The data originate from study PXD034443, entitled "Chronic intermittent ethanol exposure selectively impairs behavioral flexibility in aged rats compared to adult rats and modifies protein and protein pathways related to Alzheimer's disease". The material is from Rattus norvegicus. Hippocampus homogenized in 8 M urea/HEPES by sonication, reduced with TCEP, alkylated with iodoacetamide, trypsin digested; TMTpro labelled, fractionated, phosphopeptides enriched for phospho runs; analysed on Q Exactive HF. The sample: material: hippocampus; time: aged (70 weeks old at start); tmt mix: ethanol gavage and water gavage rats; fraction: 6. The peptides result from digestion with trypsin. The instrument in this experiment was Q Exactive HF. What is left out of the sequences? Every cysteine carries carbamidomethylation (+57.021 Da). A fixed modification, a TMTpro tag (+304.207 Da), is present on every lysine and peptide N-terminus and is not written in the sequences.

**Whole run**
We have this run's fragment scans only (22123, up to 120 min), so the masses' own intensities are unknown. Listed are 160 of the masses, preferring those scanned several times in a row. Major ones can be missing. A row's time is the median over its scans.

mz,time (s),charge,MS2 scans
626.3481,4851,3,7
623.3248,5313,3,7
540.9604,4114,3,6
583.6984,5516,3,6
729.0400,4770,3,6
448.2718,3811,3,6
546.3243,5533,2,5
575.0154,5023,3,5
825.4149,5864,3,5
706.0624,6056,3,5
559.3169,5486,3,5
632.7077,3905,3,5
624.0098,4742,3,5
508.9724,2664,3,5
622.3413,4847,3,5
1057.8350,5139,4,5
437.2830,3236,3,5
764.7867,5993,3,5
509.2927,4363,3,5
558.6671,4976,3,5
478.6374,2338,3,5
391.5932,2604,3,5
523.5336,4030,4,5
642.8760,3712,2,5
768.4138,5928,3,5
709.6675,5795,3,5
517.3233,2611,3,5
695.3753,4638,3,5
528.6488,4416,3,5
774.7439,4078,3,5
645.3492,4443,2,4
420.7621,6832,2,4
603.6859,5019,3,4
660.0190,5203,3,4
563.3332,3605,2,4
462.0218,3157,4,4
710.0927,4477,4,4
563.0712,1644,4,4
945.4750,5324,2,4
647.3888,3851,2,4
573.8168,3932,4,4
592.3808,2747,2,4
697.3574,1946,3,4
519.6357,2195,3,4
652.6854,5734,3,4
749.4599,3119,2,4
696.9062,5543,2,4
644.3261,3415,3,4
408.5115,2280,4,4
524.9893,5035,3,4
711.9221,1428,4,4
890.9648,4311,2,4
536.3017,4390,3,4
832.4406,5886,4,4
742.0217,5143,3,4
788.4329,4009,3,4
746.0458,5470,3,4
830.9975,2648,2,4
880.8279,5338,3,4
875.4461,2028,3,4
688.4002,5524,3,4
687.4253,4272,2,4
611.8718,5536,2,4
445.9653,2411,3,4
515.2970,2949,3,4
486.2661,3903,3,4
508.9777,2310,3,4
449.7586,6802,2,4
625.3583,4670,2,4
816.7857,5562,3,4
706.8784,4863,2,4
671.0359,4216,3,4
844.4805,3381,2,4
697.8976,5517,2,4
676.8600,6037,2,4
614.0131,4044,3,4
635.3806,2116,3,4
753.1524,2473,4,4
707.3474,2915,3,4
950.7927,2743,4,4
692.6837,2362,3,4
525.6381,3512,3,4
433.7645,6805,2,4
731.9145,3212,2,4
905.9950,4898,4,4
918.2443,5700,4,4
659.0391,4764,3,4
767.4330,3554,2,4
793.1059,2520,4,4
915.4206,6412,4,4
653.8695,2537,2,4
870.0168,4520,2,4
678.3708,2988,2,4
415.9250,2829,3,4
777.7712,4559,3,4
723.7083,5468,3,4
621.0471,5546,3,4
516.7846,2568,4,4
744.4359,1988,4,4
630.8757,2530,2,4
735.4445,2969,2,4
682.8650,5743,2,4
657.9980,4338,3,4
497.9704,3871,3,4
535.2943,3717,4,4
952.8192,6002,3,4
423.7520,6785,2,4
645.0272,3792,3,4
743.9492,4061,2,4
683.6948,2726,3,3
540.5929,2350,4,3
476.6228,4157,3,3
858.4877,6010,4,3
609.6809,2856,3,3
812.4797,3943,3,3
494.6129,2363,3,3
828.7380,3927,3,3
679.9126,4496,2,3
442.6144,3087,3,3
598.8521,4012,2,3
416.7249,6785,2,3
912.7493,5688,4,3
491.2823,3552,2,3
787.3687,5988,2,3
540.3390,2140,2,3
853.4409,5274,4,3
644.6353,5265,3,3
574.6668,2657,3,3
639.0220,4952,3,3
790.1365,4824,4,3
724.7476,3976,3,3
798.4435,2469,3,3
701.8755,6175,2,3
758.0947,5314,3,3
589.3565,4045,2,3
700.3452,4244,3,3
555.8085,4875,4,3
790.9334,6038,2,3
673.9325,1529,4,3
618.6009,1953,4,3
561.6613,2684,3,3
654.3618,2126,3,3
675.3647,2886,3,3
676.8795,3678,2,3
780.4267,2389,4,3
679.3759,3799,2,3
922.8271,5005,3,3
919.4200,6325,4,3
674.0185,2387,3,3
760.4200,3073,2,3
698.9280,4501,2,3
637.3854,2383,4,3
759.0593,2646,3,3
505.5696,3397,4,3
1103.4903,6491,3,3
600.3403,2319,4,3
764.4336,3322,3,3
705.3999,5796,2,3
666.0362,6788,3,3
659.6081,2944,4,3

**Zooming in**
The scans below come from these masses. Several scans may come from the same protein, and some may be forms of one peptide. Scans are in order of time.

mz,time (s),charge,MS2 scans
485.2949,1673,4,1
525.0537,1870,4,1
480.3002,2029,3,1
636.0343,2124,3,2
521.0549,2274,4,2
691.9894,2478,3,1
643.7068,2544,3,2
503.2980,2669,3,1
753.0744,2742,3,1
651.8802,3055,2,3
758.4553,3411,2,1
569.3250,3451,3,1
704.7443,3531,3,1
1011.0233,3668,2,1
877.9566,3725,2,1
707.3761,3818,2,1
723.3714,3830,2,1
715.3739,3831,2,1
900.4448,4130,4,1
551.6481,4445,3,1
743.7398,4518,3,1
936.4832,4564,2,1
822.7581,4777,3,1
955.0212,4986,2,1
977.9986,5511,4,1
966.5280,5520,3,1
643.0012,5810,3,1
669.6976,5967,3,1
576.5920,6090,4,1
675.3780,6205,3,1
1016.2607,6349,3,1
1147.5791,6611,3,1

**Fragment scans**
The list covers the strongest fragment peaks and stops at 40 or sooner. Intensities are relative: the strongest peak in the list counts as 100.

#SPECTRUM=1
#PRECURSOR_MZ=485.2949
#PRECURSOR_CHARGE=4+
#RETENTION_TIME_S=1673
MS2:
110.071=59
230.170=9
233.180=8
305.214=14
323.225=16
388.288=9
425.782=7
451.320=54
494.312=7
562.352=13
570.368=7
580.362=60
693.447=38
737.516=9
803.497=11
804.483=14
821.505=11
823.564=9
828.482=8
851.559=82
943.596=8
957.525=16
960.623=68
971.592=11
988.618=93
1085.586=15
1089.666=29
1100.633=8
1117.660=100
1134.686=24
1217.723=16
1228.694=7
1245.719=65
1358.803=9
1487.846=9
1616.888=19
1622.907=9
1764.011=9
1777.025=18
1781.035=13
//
Shortlist:
1. KNHEQLEK [very high]
Source protein: Pericentriolar material 1 (Pcm1, A0A8I5ZUW5)
Marked peaks: y1 451.320, y2 580.362, y3 693.447, y4 821.505, b1 737.516, b2 851.559, b3 988.618, b4 1117.660, b5 1245.719, b6 1358.803, b7 1487.846, y2-H2O 562.352, y4-H2O 803.497, y4-NH3 804.483, b3-NH3 971.592, b4-NH3 1100.633, b5-NH3 1228.694, a2 823.564, a3 960.623, a4 1089.666, a5 1217.723, Imm-H 110.071, whole tag 305.214

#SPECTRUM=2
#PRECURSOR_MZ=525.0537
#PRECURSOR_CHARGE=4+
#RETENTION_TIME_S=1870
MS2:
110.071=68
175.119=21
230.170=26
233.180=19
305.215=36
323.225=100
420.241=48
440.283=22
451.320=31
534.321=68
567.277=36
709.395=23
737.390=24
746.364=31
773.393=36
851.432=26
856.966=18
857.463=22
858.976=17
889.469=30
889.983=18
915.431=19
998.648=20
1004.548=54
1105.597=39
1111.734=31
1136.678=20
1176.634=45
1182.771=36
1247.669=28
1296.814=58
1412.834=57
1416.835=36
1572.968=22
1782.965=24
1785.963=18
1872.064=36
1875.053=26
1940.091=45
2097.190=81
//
Shortlist:
1. DM[Oxidation]PHNALDKK [very high]
Source protein: Protein-tyrosine kinase 2-beta (Ptk2b, P70600)
Marked peaks: y1 451.320, y3 998.648, y4 1111.734, y5 1182.771, y6 1296.814, b1 420.241, b2 567.277, b5 915.431, y7-NH3 1416.835, b4-CH4SO 737.390, b5-CH4SO 851.432, precursor 2097.190, Imm-H 110.071, whole tag 305.215

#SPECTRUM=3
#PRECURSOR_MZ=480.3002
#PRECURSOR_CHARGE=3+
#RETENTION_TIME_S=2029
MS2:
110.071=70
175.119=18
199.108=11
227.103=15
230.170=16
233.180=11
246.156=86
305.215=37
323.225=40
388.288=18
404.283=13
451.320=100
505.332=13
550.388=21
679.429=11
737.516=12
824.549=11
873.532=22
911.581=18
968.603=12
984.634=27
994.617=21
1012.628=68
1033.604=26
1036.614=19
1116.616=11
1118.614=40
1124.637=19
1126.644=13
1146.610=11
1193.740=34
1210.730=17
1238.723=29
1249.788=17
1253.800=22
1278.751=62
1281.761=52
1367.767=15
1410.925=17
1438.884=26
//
Shortlist:
1. KVLEDAR [high]
Source protein: Similar to human chromosome 1 open reading frame 50 (C5h1orf50, D4A7G9)
Marked peaks: y1 175.119, y2 246.156, b1 737.516, b5 1193.740, precursor 1438.884, whole tag 305.215

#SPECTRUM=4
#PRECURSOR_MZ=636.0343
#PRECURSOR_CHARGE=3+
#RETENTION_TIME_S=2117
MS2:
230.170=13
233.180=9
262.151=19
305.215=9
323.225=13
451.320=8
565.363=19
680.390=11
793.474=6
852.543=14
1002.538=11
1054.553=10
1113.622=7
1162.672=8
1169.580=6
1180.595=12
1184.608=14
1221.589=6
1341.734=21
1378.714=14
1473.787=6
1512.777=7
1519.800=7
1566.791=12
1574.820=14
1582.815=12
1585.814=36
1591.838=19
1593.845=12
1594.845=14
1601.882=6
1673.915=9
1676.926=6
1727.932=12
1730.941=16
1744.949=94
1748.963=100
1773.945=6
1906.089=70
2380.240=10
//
Shortlist:
1. KDCTLDNK [high]
Source protein: Protein-tyrosine kinase 2-beta (Ptk2b, P70600)
Marked peaks: y1 451.320, y2 565.363, y3 680.390, y4 793.474, y6 1054.553, y7 1169.580, b2 852.543, b4 1113.622, b6 1341.734, precursor 1906.089, whole tag 305.215

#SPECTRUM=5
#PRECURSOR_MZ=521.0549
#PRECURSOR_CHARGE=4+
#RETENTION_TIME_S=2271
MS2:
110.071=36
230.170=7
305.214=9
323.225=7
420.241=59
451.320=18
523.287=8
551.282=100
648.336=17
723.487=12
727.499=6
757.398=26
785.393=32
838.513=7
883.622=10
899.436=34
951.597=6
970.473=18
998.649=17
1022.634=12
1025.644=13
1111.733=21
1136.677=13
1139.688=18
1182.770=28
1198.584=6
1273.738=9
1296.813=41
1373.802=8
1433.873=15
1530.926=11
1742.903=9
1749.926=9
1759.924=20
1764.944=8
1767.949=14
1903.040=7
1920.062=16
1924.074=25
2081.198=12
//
Compared with scan 2, the neutral mass is about 16.00 Da lighter. Recurring here: that scan's b1, y1, y3, y4, y5 and y6. Moved by the same mass: scan 2's b2 to 551.282, b5 to 899.436.
Shortlist:
1. DMPHNALDKK [very high]
Source protein: Protein-tyrosine kinase 2-beta (Ptk2b, P70600)
Marked peaks: y1 451.320, y2 883.622, y3 998.649, y4 1111.733, y5 1182.770, y6 1296.813, y7 1433.873, y8 1530.926, b1 420.241, b2 551.282, b3 648.336, b4 785.393, b5 899.436, b6 970.473, b8 1198.584, a2 523.287, a4 757.398, precursor 2081.198, Imm-H 110.071, whole tag 305.214

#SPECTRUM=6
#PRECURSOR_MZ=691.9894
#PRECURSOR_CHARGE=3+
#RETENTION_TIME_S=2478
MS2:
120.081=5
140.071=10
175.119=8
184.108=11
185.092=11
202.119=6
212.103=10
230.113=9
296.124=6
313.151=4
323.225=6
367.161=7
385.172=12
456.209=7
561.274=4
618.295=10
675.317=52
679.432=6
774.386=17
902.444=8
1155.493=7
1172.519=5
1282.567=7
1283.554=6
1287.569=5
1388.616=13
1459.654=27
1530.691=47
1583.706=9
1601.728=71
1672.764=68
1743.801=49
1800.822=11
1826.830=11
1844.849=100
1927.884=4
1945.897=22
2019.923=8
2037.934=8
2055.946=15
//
Shortlist: none found

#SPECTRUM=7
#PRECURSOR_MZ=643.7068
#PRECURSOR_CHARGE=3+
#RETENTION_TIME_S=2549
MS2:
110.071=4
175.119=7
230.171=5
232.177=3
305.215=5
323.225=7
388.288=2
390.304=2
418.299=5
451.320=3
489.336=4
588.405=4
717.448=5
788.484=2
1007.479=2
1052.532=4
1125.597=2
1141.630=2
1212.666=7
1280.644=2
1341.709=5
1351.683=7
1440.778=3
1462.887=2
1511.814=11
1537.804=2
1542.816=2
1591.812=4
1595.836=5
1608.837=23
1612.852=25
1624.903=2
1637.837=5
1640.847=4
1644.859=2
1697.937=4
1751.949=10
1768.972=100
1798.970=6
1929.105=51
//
Shortlist:
1. IAVEAQNKYER [very high]
Source protein: Nucleoprotein TPR (Tpr, F1MA98)
Marked peaks: y1 175.119, y6 1141.630, y7 1212.666, y8 1341.709, y9 1440.778, y10 1511.814, b1 418.299, b2 489.336, b3 588.405, b4 717.448, b5 788.484, b8 1462.887, a1 390.304, precursor 1929.105, whole tag 305.215

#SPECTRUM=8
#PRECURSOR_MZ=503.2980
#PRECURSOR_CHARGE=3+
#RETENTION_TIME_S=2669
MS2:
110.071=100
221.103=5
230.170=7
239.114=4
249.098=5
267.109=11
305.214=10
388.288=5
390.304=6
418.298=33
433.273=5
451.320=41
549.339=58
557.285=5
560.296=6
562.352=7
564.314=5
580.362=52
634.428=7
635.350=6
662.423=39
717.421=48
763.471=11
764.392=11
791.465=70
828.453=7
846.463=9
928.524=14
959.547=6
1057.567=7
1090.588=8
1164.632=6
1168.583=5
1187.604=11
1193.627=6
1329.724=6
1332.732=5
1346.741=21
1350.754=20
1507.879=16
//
Shortlist:
1. LMLEHEK [very high]
Source protein: LIM domain 7 (Lmo7, A0ABK0LP56)
Marked peaks: y1 451.320, y2 580.362, y3 717.421, y4 846.463, y5 959.547, y6 1090.588, b1 418.298, b2 549.339, b3 662.423, b4 791.465, b5 928.524, b6 1057.567, y2-H2O 562.352, y4-H2O 828.453, a1 390.304, a3 634.428, a4 763.471, precursor 1507.879, internal EH-CO 239.114, internal EH-H2O 249.098, internal EH 267.109, Imm-H 110.071, whole tag 305.214

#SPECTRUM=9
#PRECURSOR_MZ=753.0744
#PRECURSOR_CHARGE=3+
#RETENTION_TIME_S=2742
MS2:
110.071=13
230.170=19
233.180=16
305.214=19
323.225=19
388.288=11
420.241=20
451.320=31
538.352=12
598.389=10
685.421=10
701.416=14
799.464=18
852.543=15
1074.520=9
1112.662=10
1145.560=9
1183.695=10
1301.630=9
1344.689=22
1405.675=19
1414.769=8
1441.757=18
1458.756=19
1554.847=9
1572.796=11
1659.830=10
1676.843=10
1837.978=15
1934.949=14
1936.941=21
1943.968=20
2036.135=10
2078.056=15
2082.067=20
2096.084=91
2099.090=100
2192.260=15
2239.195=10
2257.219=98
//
Shortlist:
1. DKPYACDNSFK [very high]
Source protein: Double PHD fingers 2 (Dpf2, A0ABK0LDI8)
Marked peaks: y1 451.320, y2 598.389, y3 685.421, y4 799.464, y6 1074.520, y7 1145.560, y9 1405.675, y10 1837.978, b1 420.241, b2 852.543, b4 1112.662, b5 1183.695, b7 1458.756, b8 1572.796, b9 1659.830, precursor 2257.219, whole tag 305.214

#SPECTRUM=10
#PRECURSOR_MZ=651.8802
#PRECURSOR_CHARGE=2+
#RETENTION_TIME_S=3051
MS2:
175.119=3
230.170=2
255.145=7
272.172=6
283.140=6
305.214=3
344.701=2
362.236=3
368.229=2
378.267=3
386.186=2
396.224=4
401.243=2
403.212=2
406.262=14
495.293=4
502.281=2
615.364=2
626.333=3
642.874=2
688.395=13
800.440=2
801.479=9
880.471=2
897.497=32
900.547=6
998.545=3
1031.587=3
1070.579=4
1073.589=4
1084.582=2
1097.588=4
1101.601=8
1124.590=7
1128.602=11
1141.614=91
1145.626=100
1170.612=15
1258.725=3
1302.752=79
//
Shortlist:
1. TPGQIVMPR [very high]
Source protein: Inosine triphosphate pyrophosphatase (Itpa, D3ZW55)
Marked peaks: y1 175.119, y2 272.172, y3 403.212, y4 502.281, y5 615.364, y7 800.440, y8 897.497, b1 406.262, b4 688.395, b5 801.479, b6 900.547, b7 1031.587, y2-NH3 255.145, y3-NH3 386.186, y8-NH3 880.471, a1 378.267, precursor-H2O 2+ 642.874, precursor 1302.752, internal PGQ 283.140, internal PGQI 396.224, internal PGQIV 495.293, internal PGQIVM 626.333, whole tag 305.214

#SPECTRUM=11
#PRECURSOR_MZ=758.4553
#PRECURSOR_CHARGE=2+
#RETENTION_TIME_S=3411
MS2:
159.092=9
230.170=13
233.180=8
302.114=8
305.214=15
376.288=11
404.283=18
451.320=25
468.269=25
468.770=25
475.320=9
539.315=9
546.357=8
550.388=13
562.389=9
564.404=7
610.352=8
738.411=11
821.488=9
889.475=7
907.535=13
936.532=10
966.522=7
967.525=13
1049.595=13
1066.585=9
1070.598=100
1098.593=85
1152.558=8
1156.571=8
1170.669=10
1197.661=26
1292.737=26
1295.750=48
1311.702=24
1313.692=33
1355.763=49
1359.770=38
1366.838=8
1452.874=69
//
Shortlist:
1. YAAQLDVK [high]
Source protein: Signal-induced proliferation-associated 1 like 3 (Sipa1l3, F1LYG2)
Marked peaks: y1 451.320, y2 550.388, b2 539.315, b3 610.352, b4 738.411, b6 966.522, whole tag 305.214

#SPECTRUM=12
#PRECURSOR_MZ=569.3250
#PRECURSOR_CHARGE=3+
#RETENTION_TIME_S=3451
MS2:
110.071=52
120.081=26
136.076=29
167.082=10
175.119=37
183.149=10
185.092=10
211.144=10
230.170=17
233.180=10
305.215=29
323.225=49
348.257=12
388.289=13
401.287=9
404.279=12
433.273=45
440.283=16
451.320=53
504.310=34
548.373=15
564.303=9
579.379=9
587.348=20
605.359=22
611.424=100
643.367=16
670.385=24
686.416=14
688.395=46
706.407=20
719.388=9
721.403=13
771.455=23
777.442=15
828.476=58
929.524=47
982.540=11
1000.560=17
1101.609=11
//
Shortlist:
1. QATTATGCPLLIR [very high]
Source protein: Myotubularin related protein 7 (Mtmr7, A0A8I6GGY0)
Marked peaks: y1 175.119, y3 401.287, y5 611.424, y6 771.455, y7 828.476, y8 929.524, y9 1000.560, y10 1101.609, b1 433.273, b2 504.310, b3 605.359, b4 706.407, b5 777.442, b3-H2O 587.348, b4-H2O 688.395, internal PL-CO 183.149, internal PL 211.144, whole tag 305.215

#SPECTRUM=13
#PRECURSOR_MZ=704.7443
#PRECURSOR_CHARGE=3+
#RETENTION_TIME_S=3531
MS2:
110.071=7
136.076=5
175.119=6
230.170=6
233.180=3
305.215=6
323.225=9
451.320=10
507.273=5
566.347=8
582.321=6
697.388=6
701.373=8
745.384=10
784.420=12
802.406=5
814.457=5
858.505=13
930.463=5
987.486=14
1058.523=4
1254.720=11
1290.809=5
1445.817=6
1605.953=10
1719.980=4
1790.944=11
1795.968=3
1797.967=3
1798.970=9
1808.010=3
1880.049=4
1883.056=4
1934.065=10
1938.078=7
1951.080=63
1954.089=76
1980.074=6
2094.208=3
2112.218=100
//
Shortlist:
1. SN[Deamidated]SVEKPVSSLLSR [low]
Source protein: Ena/VASP-like protein (Evl, O08719), if the peptide is right
Marked peaks: y1 175.119, y8 858.505, y9 1290.809, y12 1605.953, b2 507.273, b6 1254.720, b11-H2O 1719.980, precursor 2112.218, whole tag 305.215

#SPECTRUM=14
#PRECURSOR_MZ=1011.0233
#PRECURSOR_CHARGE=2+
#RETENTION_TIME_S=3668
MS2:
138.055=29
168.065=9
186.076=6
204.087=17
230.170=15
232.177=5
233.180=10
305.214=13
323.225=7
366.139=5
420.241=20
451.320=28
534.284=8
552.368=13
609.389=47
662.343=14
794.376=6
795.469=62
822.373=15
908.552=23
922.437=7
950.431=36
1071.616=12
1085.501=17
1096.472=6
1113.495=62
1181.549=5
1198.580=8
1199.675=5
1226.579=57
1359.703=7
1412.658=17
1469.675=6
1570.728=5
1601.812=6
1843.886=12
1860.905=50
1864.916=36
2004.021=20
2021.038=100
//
Shortlist:
1. DNQCQYIWGTK [very high]
Source protein: ADAM metallopeptidase domain 23 (Adam23, A0A8I6AMQ9)
Marked peaks: y1 451.320, y2 552.368, y3 609.389, y4 795.469, y5 908.552, y6 1071.616, y7 1199.675, y8 1359.703, y10 1601.812, b1 420.241, b2 534.284, b3 662.343, b4 822.373, b5 950.431, b6 1113.495, b7 1226.579, b8 1412.658, b9 1469.675, b10 1570.728, b6-NH3 1096.472, a4 794.376, a5 922.437, a6 1085.501, a7 1198.580, precursor 2021.038, whole tag 305.214

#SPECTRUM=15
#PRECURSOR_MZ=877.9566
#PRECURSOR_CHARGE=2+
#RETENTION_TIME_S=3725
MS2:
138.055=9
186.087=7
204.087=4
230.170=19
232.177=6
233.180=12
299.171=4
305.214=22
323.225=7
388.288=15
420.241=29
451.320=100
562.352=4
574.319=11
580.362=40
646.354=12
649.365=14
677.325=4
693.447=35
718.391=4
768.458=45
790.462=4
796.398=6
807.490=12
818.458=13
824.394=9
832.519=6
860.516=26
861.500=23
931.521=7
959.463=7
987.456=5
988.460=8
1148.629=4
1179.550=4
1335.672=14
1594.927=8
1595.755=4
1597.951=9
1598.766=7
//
Shortlist:
1. DPCFYPGYK [very high]
Source protein: Ectonucleoside triphosphate diphosphohydrolase 1 (Entpd1, P97687)
Marked peaks: y1 451.320, y4 768.458, y5 931.521, y8 1335.672, b1 420.241, b3 677.325, b4 824.394, b5 987.456, a4 796.398, a5 959.463, whole tag 305.214

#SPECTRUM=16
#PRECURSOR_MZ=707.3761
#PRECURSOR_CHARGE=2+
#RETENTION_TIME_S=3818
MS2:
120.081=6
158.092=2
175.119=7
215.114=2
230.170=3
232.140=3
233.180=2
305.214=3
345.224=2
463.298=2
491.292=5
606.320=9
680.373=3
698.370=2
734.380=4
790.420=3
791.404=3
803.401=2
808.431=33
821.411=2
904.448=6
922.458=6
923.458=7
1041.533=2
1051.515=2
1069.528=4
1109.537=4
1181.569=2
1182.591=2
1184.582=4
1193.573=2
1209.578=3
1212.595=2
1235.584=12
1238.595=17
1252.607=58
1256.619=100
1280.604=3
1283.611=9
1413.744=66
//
Shortlist:
1. WDQSTFIGR [moderate]
2. WDQSTFLGR [very low]
Source protein: Sideroflexin-1 (Sfxn1, Q63965) (or a close relative)
Marked peaks for the leading candidate: y1 175.119, y2 232.140, y3 345.224, y6 680.373, y7 808.431, y8 923.458, b1 491.292, b2 606.320, b3 734.380, b4 821.411, b5 922.458, b6 1069.528, y1-NH3 158.092, y2-NH3 215.114, y7-H2O 790.420, y7-NH3 791.404, b4-H2O 803.401, b5-H2O 904.448, b6-H2O 1051.515, a1 463.298, a6 1041.533, precursor-H2O 2+ 698.370, precursor 1413.744, Imm-F 120.081, whole tag 305.214

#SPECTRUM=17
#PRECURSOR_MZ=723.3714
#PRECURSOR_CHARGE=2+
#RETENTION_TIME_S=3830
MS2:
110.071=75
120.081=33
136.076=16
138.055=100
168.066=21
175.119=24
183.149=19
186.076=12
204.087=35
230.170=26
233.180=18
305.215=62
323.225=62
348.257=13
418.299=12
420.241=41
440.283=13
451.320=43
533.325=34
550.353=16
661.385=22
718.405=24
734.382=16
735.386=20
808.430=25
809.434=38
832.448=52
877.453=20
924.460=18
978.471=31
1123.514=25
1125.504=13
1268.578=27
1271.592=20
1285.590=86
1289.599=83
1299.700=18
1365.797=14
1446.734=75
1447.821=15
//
Shortlist:
1. W[Dioxidation]DQSTFIGR [very low]
2. W[Dioxidation]DQSTFLGR [very low]
Source protein: Sideroflexin-1 (Sfxn1, Q63965) (or a close relative), if the peptide is right
Marked peaks for the leading candidate: y1 175.119, y7 808.430, Imm-F 120.081, whole tag 305.215

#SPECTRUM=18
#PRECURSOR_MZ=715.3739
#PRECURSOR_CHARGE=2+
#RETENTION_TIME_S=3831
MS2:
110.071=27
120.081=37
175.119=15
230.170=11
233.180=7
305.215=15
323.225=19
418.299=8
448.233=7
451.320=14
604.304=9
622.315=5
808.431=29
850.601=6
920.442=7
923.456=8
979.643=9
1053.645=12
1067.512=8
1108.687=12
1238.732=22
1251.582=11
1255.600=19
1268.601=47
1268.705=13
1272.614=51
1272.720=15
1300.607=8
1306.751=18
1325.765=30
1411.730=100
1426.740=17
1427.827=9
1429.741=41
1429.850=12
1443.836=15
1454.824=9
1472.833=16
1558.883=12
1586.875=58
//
Shortlist:
1. W[Oxidation]DQSTFIGR [very low]
2. W[Oxidation]DQSTFLGR [very low]
Source protein: Sideroflexin-1 (Sfxn1, Q63965) (or a close relative), if the peptide is right
Marked peaks for the leading candidate: y1 175.119, y7 808.431, y8 923.456, b2 622.315, b2-H2O 604.304, b5-H2O 920.442, b6-H2O 1067.512, precursor 1429.741, Imm-F 120.081, whole tag 305.215

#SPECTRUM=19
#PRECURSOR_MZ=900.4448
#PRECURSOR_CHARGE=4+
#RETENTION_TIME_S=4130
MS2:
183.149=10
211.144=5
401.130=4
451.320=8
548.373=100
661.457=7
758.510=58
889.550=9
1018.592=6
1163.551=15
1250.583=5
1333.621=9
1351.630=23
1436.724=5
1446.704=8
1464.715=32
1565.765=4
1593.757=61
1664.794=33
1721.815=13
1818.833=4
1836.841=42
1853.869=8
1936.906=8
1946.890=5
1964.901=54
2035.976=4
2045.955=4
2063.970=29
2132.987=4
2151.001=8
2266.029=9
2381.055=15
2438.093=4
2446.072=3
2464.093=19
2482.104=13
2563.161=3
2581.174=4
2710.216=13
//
Shortlist:
1. AREEEEDSTIEAGDQVSDDTVEMPLPK [very high]
Source protein: Nucleoprotein TPR (Tpr, F1MA98)
Marked peaks: y1 451.320, y2 548.373, y3 661.457, y4 758.510, y5 889.550, y6 1018.592, b7 1163.551, b8 1250.583, b9 1351.630, b10 1464.715, b11 1593.757, b12 1664.794, b13 1721.815, b14 1836.841, b15 1964.901, b16 2063.970, b17 2151.001, b18 2266.029, b19 2381.055, b20 2482.104, b21 2581.174, b22 2710.216, b9-H2O 1333.621, b10-H2O 1446.704, b14-H2O 1818.833, b15-H2O 1946.890, b16-H2O 2045.955, b17-H2O 2132.987, b20-H2O 2464.093, b21-H2O 2563.161, a10 1436.724, a11 1565.765, a15 1936.906, a16 2035.976, internal PL-CO 183.149, internal PL 211.144

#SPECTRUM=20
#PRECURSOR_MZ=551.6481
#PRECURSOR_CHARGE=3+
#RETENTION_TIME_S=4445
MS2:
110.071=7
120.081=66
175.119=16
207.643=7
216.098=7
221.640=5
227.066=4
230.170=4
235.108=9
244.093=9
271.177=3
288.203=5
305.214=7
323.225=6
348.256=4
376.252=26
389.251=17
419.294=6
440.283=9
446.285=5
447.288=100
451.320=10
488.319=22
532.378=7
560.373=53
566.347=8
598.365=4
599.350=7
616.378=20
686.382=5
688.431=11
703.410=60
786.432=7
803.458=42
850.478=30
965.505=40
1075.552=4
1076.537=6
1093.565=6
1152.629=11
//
Shortlist:
1. AALQTAYVEVQR [moderate]
Source protein: Zinc finger protein 106 (Zfp106, A0A0G2K2F8), if the peptide is right
Marked peaks: y1 175.119, y8 965.505, y9 1093.565, b1 376.252, b2 447.288, b3 560.373, b4 688.431, y9-H2O 1075.552, y9-NH3 1076.537, a1 348.256, a2 419.294, a3 532.378, internal AY 235.108, whole tag 305.214

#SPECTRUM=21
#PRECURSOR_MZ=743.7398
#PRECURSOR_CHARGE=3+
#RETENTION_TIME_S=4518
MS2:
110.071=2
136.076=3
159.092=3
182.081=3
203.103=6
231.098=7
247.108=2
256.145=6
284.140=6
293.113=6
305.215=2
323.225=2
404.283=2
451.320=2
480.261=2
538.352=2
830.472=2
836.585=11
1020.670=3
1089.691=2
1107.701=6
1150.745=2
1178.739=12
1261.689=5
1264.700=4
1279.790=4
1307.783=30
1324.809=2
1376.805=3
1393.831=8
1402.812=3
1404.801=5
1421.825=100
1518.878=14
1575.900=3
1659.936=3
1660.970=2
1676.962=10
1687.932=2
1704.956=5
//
Shortlist:
1. VKPSSAENPWLTEY [very high]
Source protein: Centriole, cilia and spindle-associated protein (Ccsap, A0ABK0LGN9)
Marked peaks: y1 182.081, b1 404.283, b2 836.585, b4 1020.670, b5 1107.701, b6 1178.739, b7 1307.783, b8 1421.825, b9 1518.878, b10 1704.956, y2-H2O 293.113, b5-H2O 1089.691, b8-NH3 1404.801, b10-NH3 1687.932, a6 1150.745, a7 1279.790, a8 1393.831, a10 1676.962, internal TE-CO 203.103, internal TE 231.098, internal PW-CO 256.145, internal PW 284.140, Imm-Y 136.076, Imm-W 159.092, whole tag 305.215

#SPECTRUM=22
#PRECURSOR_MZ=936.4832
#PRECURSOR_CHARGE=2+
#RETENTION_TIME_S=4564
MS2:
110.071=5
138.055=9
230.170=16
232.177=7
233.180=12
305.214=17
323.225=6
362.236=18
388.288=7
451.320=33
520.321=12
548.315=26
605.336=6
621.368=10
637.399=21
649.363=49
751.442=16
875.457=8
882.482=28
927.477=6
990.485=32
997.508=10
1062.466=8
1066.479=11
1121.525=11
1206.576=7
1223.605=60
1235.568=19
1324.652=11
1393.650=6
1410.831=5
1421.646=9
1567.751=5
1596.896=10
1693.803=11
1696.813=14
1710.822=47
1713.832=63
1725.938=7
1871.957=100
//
Shortlist:
1. GWTPEDMNWK [very high]
Source protein: LIM domain 7 (Lmo7, A0ABK0LP56)
Marked peaks: y1 451.320, y2 637.399, y3 751.442, y4 882.482, y5 997.508, y7 1223.605, y8 1324.652, b1 362.236, b2 548.315, b3 649.363, b5 875.457, b6 990.485, b7 1121.525, b8 1235.568, b9 1421.646, y7-NH3 1206.576, a2 520.321, a3 621.368, a9 1393.650, precursor-H2O 2+ 927.477, precursor 1871.957, whole tag 305.214

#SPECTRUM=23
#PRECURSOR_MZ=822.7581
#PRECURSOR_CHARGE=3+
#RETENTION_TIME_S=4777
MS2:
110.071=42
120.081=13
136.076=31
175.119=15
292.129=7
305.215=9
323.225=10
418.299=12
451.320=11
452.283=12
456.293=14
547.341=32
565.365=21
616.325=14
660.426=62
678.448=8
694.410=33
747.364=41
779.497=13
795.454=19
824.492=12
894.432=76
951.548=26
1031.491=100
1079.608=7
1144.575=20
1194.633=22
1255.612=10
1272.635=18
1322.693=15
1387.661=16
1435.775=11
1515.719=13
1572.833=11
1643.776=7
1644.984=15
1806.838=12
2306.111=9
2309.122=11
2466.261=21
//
Shortlist:
1. LEIYQQDQIHFMCPLAR [very high]
Source protein: Testis expressed 264 (Tex264, A6I2V0)
Marked peaks: y1 175.119, y4 456.293, y5 616.325, y6 747.364, y7 894.432, y8 1031.491, y9 1144.575, y10 1272.635, y11 1387.661, y12 1515.719, y13 1643.776, y14 1806.838, b1 418.299, b2 547.341, b3 660.426, b5 951.548, b6 1079.608, b7 1194.633, b8 1322.693, b9 1435.775, b10 1572.833, y10-NH3 1255.612, precursor 2466.261, internal YQ 292.129, Imm-H 110.071, Imm-F 120.081, Imm-Y 136.076, whole tag 305.215

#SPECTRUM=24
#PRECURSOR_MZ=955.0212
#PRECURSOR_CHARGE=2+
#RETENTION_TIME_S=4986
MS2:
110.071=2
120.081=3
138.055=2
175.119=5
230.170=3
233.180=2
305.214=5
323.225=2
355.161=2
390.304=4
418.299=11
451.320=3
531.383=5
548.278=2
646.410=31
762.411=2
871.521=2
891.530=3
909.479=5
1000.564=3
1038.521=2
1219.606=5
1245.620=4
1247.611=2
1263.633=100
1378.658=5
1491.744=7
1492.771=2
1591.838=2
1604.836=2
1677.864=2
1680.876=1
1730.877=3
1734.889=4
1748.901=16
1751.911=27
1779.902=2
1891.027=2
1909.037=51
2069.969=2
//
Shortlist:
1. LLDPQEFTLSGTQR [very high]
Source protein: Tenascin (Tnc, A0A8I6ARC1)
Marked peaks: y1 175.119, y5 548.278, y7 762.411, y8 909.479, y9 1038.521, y11 1263.633, y12 1378.658, y13 1491.744, b1 418.299, b2 531.383, b3 646.410, b5 871.521, b6 1000.564, y11-H2O 1245.620, a1 390.304, precursor 1909.037, internal PQE 355.161, Imm-F 120.081, whole tag 305.214

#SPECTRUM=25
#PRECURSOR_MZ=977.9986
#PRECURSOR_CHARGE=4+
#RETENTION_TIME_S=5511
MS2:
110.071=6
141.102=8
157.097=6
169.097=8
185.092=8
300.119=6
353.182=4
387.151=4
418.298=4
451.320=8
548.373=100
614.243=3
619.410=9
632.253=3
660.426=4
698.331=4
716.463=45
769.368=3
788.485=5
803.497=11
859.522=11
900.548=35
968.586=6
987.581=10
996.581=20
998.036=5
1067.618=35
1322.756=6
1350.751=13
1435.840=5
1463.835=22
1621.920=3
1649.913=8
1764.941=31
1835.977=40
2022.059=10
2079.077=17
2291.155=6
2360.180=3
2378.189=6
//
Shortlist:
1. LLEQAHAPWLWDAWGPDSPSDSSASPSPAPK [very high]
Source protein: Centriole, cilia and spindle-associated protein (Ccsap, A0ABK0LGN9)
Marked peaks: y1 451.320, y2 548.373, y3 619.410, y4 716.463, y5 803.497, y6 900.548, y7 987.581, b1 418.298, b3 660.426, b4 788.485, b5 859.522, b6 996.581, b7 1067.618, b9 1350.751, b10 1463.835, b11 1649.913, b12 1764.941, b13 1835.977, b14 2022.059, b15 2079.077, b17 2291.155, b18 2378.189, b18-H2O 2360.180, a6 968.586, a9 1322.756, a10 1435.840, a11 1621.920, internal AP-CO 141.102, internal SP-CO 157.097, internal AP 169.097, internal SP 185.092, internal PDS 300.119, internal PSPA 353.182, internal DSPS 387.151, internal PWLWD 698.331, internal PWLWDA 769.368, Imm-H 110.071

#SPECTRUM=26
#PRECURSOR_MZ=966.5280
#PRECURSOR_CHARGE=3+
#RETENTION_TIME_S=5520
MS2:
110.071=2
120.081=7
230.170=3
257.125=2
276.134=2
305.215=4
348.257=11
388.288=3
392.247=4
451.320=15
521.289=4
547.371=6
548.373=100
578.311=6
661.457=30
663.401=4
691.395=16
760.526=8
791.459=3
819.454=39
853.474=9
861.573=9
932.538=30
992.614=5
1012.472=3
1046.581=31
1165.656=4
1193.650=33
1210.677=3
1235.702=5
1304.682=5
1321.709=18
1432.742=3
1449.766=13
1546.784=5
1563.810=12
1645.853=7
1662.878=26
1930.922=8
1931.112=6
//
Shortlist:
1. SEGLQLNFQQNVGDAMTVLPK [very high]
Source protein: Ubiquitin carboxyl-terminal hydrolase MINDY-1 (Mindy1, Q5BJQ2)
Marked peaks: y1 451.320, y2 548.373, y3 661.457, y4 760.526, y5 861.573, y6 992.614, y9 1235.702, b1 392.247, b2 521.289, b3 578.311, b4 691.395, b5 819.454, b6 932.538, b7 1046.581, b8 1193.650, b9 1321.709, b10 1449.766, b11 1563.810, b12 1662.878, b9-NH3 1304.682, b10-NH3 1432.742, b11-NH3 1546.784, b12-NH3 1645.853, a4 663.401, a5 791.459, a8 1165.656, internal QQ 257.125, internal FQ 276.134, Imm-F 120.081, whole tag 305.215

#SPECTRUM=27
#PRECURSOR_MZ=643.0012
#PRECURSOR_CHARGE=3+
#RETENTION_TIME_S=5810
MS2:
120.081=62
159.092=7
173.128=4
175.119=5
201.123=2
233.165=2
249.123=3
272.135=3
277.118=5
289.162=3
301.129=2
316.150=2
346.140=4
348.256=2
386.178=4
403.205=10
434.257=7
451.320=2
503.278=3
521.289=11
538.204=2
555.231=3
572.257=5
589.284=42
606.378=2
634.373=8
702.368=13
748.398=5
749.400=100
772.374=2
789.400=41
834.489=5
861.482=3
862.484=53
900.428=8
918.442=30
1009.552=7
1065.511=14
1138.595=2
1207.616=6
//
Shortlist:
1. ESLDLFESIWNNR [very high]
Source protein: Guanine nucleotide-binding protein G(olf) subunit alpha (Gnal, P38406)
Marked peaks: y1 175.119, y2 289.162, y3 403.205, y4 589.284, y5 702.368, y6 789.400, y7 918.442, y8 1065.511, b1 434.257, b2 521.289, b3 634.373, b4 749.400, b5 862.484, b6 1009.552, b7 1138.595, y2-NH3 272.135, y3-NH3 386.178, y4-NH3 572.257, y6-NH3 772.374, y7-H2O 900.428, b2-H2O 503.278, b8-H2O 1207.616, a3 606.378, a5 834.489, internal SL-CO 173.128, internal SL 201.123, internal FE-CO 249.123, internal FE 277.118, internal WN 301.129, internal SLD 316.150, Imm-F 120.081, Imm-W 159.092

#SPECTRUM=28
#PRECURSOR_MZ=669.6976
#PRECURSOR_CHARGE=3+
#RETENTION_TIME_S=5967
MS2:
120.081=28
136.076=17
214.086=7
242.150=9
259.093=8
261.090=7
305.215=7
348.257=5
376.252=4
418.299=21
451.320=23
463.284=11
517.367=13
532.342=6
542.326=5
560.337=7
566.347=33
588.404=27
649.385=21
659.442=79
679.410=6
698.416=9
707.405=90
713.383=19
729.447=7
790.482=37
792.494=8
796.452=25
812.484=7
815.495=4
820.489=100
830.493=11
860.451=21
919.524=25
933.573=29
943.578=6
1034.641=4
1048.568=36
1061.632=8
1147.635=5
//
Shortlist:
1. LVAAMEEVFM[Oxidation]DK [very high]
Source protein: Deubiquitinating protein VCPIP1 (Vcpip1, Q8CF97)
Marked peaks: y1 451.320, y2 566.347, y3 713.383, y4 860.451, b1 418.299, b2 517.367, b3 588.404, b4 659.442, b5 790.482, b6 919.524, b7 1048.568, b8 1147.635, y3-CH4SO 649.385, y4-CH4SO 796.452, internal VAA 242.150, internal EE 259.093, internal ME 261.090, Imm-F 120.081, whole tag 305.215

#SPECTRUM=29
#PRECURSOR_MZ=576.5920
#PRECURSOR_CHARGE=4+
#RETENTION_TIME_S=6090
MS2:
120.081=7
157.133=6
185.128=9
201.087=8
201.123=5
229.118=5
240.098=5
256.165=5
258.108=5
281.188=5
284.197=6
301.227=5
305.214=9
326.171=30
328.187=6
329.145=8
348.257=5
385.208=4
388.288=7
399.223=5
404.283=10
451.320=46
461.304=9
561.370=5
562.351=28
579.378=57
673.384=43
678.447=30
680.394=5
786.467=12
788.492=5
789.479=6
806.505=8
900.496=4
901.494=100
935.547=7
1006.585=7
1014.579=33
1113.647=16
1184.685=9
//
Shortlist:
1. VGDPLDLVALAEQVQK [very high]
Source protein: Similar to human chromosome 1 open reading frame 50 (C5h1orf50, D4A7G9)
Marked peaks: y1 451.320, y2 579.378, y3 678.447, y4 806.505, y5 935.547, y6 1006.585, b1 404.283, b2 461.304, b4 673.384, b5 786.467, b6 901.494, b7 1014.579, b8 1113.647, b9 1184.685, y2-H2O 561.370, y2-NH3 562.351, y4-H2O 788.492, y4-NH3 789.479, internal AL-CO 157.133, internal AL 185.128, internal AE 201.087, internal LD-CO 201.123, internal LD 229.118, internal EQ-H2O 240.098, internal ALA 256.165, internal EQ 258.108, internal LVA 284.197, internal DPL 326.171, internal DLV 328.187, internal AEQ 329.145, internal ALAE 385.208, internal DLVA 399.223, whole tag 305.214

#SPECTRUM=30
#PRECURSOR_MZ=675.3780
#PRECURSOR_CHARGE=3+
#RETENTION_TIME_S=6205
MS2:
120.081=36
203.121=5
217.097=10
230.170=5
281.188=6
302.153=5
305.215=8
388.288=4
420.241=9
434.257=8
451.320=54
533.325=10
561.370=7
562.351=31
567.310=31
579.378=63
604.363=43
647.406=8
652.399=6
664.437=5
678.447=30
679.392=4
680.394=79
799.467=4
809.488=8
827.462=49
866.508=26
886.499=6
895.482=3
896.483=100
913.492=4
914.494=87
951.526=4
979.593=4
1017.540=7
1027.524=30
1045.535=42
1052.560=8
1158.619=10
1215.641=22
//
Shortlist:
1. DFIFSMLGMVQK [very high]
Source protein: Nucleotidyltransferase MB21D2 (Mb21d2, D4ACS3)
Marked peaks: y1 451.320, y2 579.378, y3 678.447, y4 809.488, y5 866.508, y6 979.593, b1 420.241, b2 567.310, b3 680.394, b4 827.462, b5 914.494, b6 1045.535, b7 1158.619, b8 1215.641, y2-H2O 561.370, y2-NH3 562.351, b5-H2O 896.483, b6-H2O 1027.524, a3 652.399, a4 799.467, a5 886.499, a6 1017.540, internal MLG 302.153, Imm-F 120.081, whole tag 305.215

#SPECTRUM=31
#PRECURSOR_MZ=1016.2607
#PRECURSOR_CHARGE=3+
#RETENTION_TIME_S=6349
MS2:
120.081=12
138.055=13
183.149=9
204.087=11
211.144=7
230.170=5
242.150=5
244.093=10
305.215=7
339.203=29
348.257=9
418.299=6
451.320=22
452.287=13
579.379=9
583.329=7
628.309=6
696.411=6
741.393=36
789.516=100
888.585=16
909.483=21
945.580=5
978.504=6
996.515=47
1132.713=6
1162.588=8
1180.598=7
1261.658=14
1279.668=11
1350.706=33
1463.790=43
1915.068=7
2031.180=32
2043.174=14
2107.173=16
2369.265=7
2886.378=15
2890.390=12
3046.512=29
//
Shortlist:
1. YCLPASPSVALPIQIMLVPLQK [very high]
Source protein: RAD50-interacting protein 1 (Rint1, A0A8I5ZVY6)
Marked peaks: y1 451.320, y2 579.379, y4 789.516, y5 888.585, y7 1132.713, b2 628.309, b3 741.393, b5 909.483, b6 996.515, b8 1180.598, b9 1279.668, b10 1350.706, b11 1463.790, b15 1915.068, b6-H2O 978.504, b8-H2O 1162.588, b9-H2O 1261.658, internal LP-CO 183.149, internal LP 211.144, internal IQ 242.150, internal PIQ 339.203, internal LPIQ 452.287, internal PIQIM 583.329, internal PIQIML 696.411, whole tag 305.215

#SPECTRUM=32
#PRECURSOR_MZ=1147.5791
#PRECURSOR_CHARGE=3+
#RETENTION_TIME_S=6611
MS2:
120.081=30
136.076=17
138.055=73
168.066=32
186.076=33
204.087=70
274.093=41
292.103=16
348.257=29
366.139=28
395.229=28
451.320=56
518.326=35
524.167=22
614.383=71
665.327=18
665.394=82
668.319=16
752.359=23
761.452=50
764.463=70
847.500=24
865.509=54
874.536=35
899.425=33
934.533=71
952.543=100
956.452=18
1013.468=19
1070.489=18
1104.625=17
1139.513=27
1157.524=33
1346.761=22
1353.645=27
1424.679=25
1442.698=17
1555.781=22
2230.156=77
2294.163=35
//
Shortlist: no confident match

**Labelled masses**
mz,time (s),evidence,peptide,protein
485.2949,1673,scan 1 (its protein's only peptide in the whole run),KNHEQLEK,Pcm1 (rests on one peptide)
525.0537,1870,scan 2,DM[Oxidation]PHNALDKK,Ptk2b
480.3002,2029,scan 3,KVLEDAR,C5h1orf50
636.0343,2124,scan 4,KDCTLDNK,Ptk2b
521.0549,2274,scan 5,DMPHNALDKK,Ptk2b
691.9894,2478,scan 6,unknown,-
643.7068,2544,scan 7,IAVEAQNKYER,Tpr
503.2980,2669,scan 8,LMLEHEK,Lmo7
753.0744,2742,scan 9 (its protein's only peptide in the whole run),DKPYACDNSFK,Dpf2 (rests on one peptide)
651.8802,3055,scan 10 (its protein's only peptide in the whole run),TPGQIVMPR,Itpa (rests on one peptide)
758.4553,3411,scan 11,YAAQLDVK,Sipa1l3
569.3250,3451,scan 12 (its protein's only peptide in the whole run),QATTATGCPLLIR,Mtmr7 (rests on one peptide)
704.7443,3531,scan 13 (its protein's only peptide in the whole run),SN[Deamidated]SVEKPVSSLLSR (uncertain),"Evl, if the peptide is right (rests on one peptide)"
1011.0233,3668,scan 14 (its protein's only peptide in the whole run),DNQCQYIWGTK,Adam23 (rests on one peptide)
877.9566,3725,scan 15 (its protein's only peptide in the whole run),DPCFYPGYK,Entpd1 (rests on one peptide)
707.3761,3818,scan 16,WDQSTFIGR (I or L uncertain),Sfxn1 (or a close relative)
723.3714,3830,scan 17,W[Dioxidation]DQSTFIGR (only a guess),"Sfxn1 (or a close relative), if the peptide is right"
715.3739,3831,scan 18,W[Oxidation]DQSTFIGR (only a guess),"Sfxn1 (or a close relative), if the peptide is right"
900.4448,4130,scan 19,AREEEEDSTIEAGDQVSDDTVEMPLPK,Tpr
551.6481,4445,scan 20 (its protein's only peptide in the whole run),AALQTAYVEVQR (uncertain),"Zfp106, if the peptide is right (rests on one peptide)"
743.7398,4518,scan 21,VKPSSAENPWLTEY,Ccsap
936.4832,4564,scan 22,GWTPEDMNWK,Lmo7
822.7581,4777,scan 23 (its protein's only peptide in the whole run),LEIYQQDQIHFMCPLAR,Tex264 (rests on one peptide)
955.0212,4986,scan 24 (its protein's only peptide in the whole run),LLDPQEFTLSGTQR,Tnc (rests on one peptide)
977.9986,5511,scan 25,LLEQAHAPWLWDAWGPDSPSDSSASPSPAPK,Ccsap
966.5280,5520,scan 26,SEGLQLNFQQNVGDAMTVLPK,Mindy1
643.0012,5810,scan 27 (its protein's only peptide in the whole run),ESLDLFESIWNNR,Gnal (rests on one peptide)
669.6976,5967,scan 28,LVAAMEEVFM[Oxidation]DK,Vcpip1
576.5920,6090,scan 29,VGDPLDLVALAEQVQK,C5h1orf50
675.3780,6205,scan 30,DFIFSMLGMVQK,Mb21d2
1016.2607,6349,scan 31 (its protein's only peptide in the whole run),YCLPASPSVALPIQIMLVPLQK,Rint1 (rests on one peptide)
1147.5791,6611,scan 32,unknown,-

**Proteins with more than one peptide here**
- Scans 2, 4 and 5: 2 peptides of Protein-tyrosine kinase 2-beta (Ptk2b, P70600). These scans cover residues 189-198 and 461-468 of its 1009 residues.
- Scans 3 and 29: 2 peptides of Similar to human chromosome 1 open reading frame 50 (C5h1orf50, D4A7G9). These scans cover residues 50-65 and 94-100 of its 223 residues.
- Scans 7 and 19: 2 peptides of Nucleoprotein TPR (Tpr, F1MA98). These scans cover residues 1074-1084 and 1830-1856 of its 2360 residues.
- Scans 8 and 22: 2 peptides of LIM domain 7 (Lmo7, A0ABK0LP56). These scans cover residues 372-381 and 1369-1375 of its 1729 residues.
- Scans 21 and 25: 2 peptides of Centriole, cilia and spindle-associated protein (Ccsap, A0ABK0LGN9). These scans cover residues 134-164 and 326-339 of its 347 residues.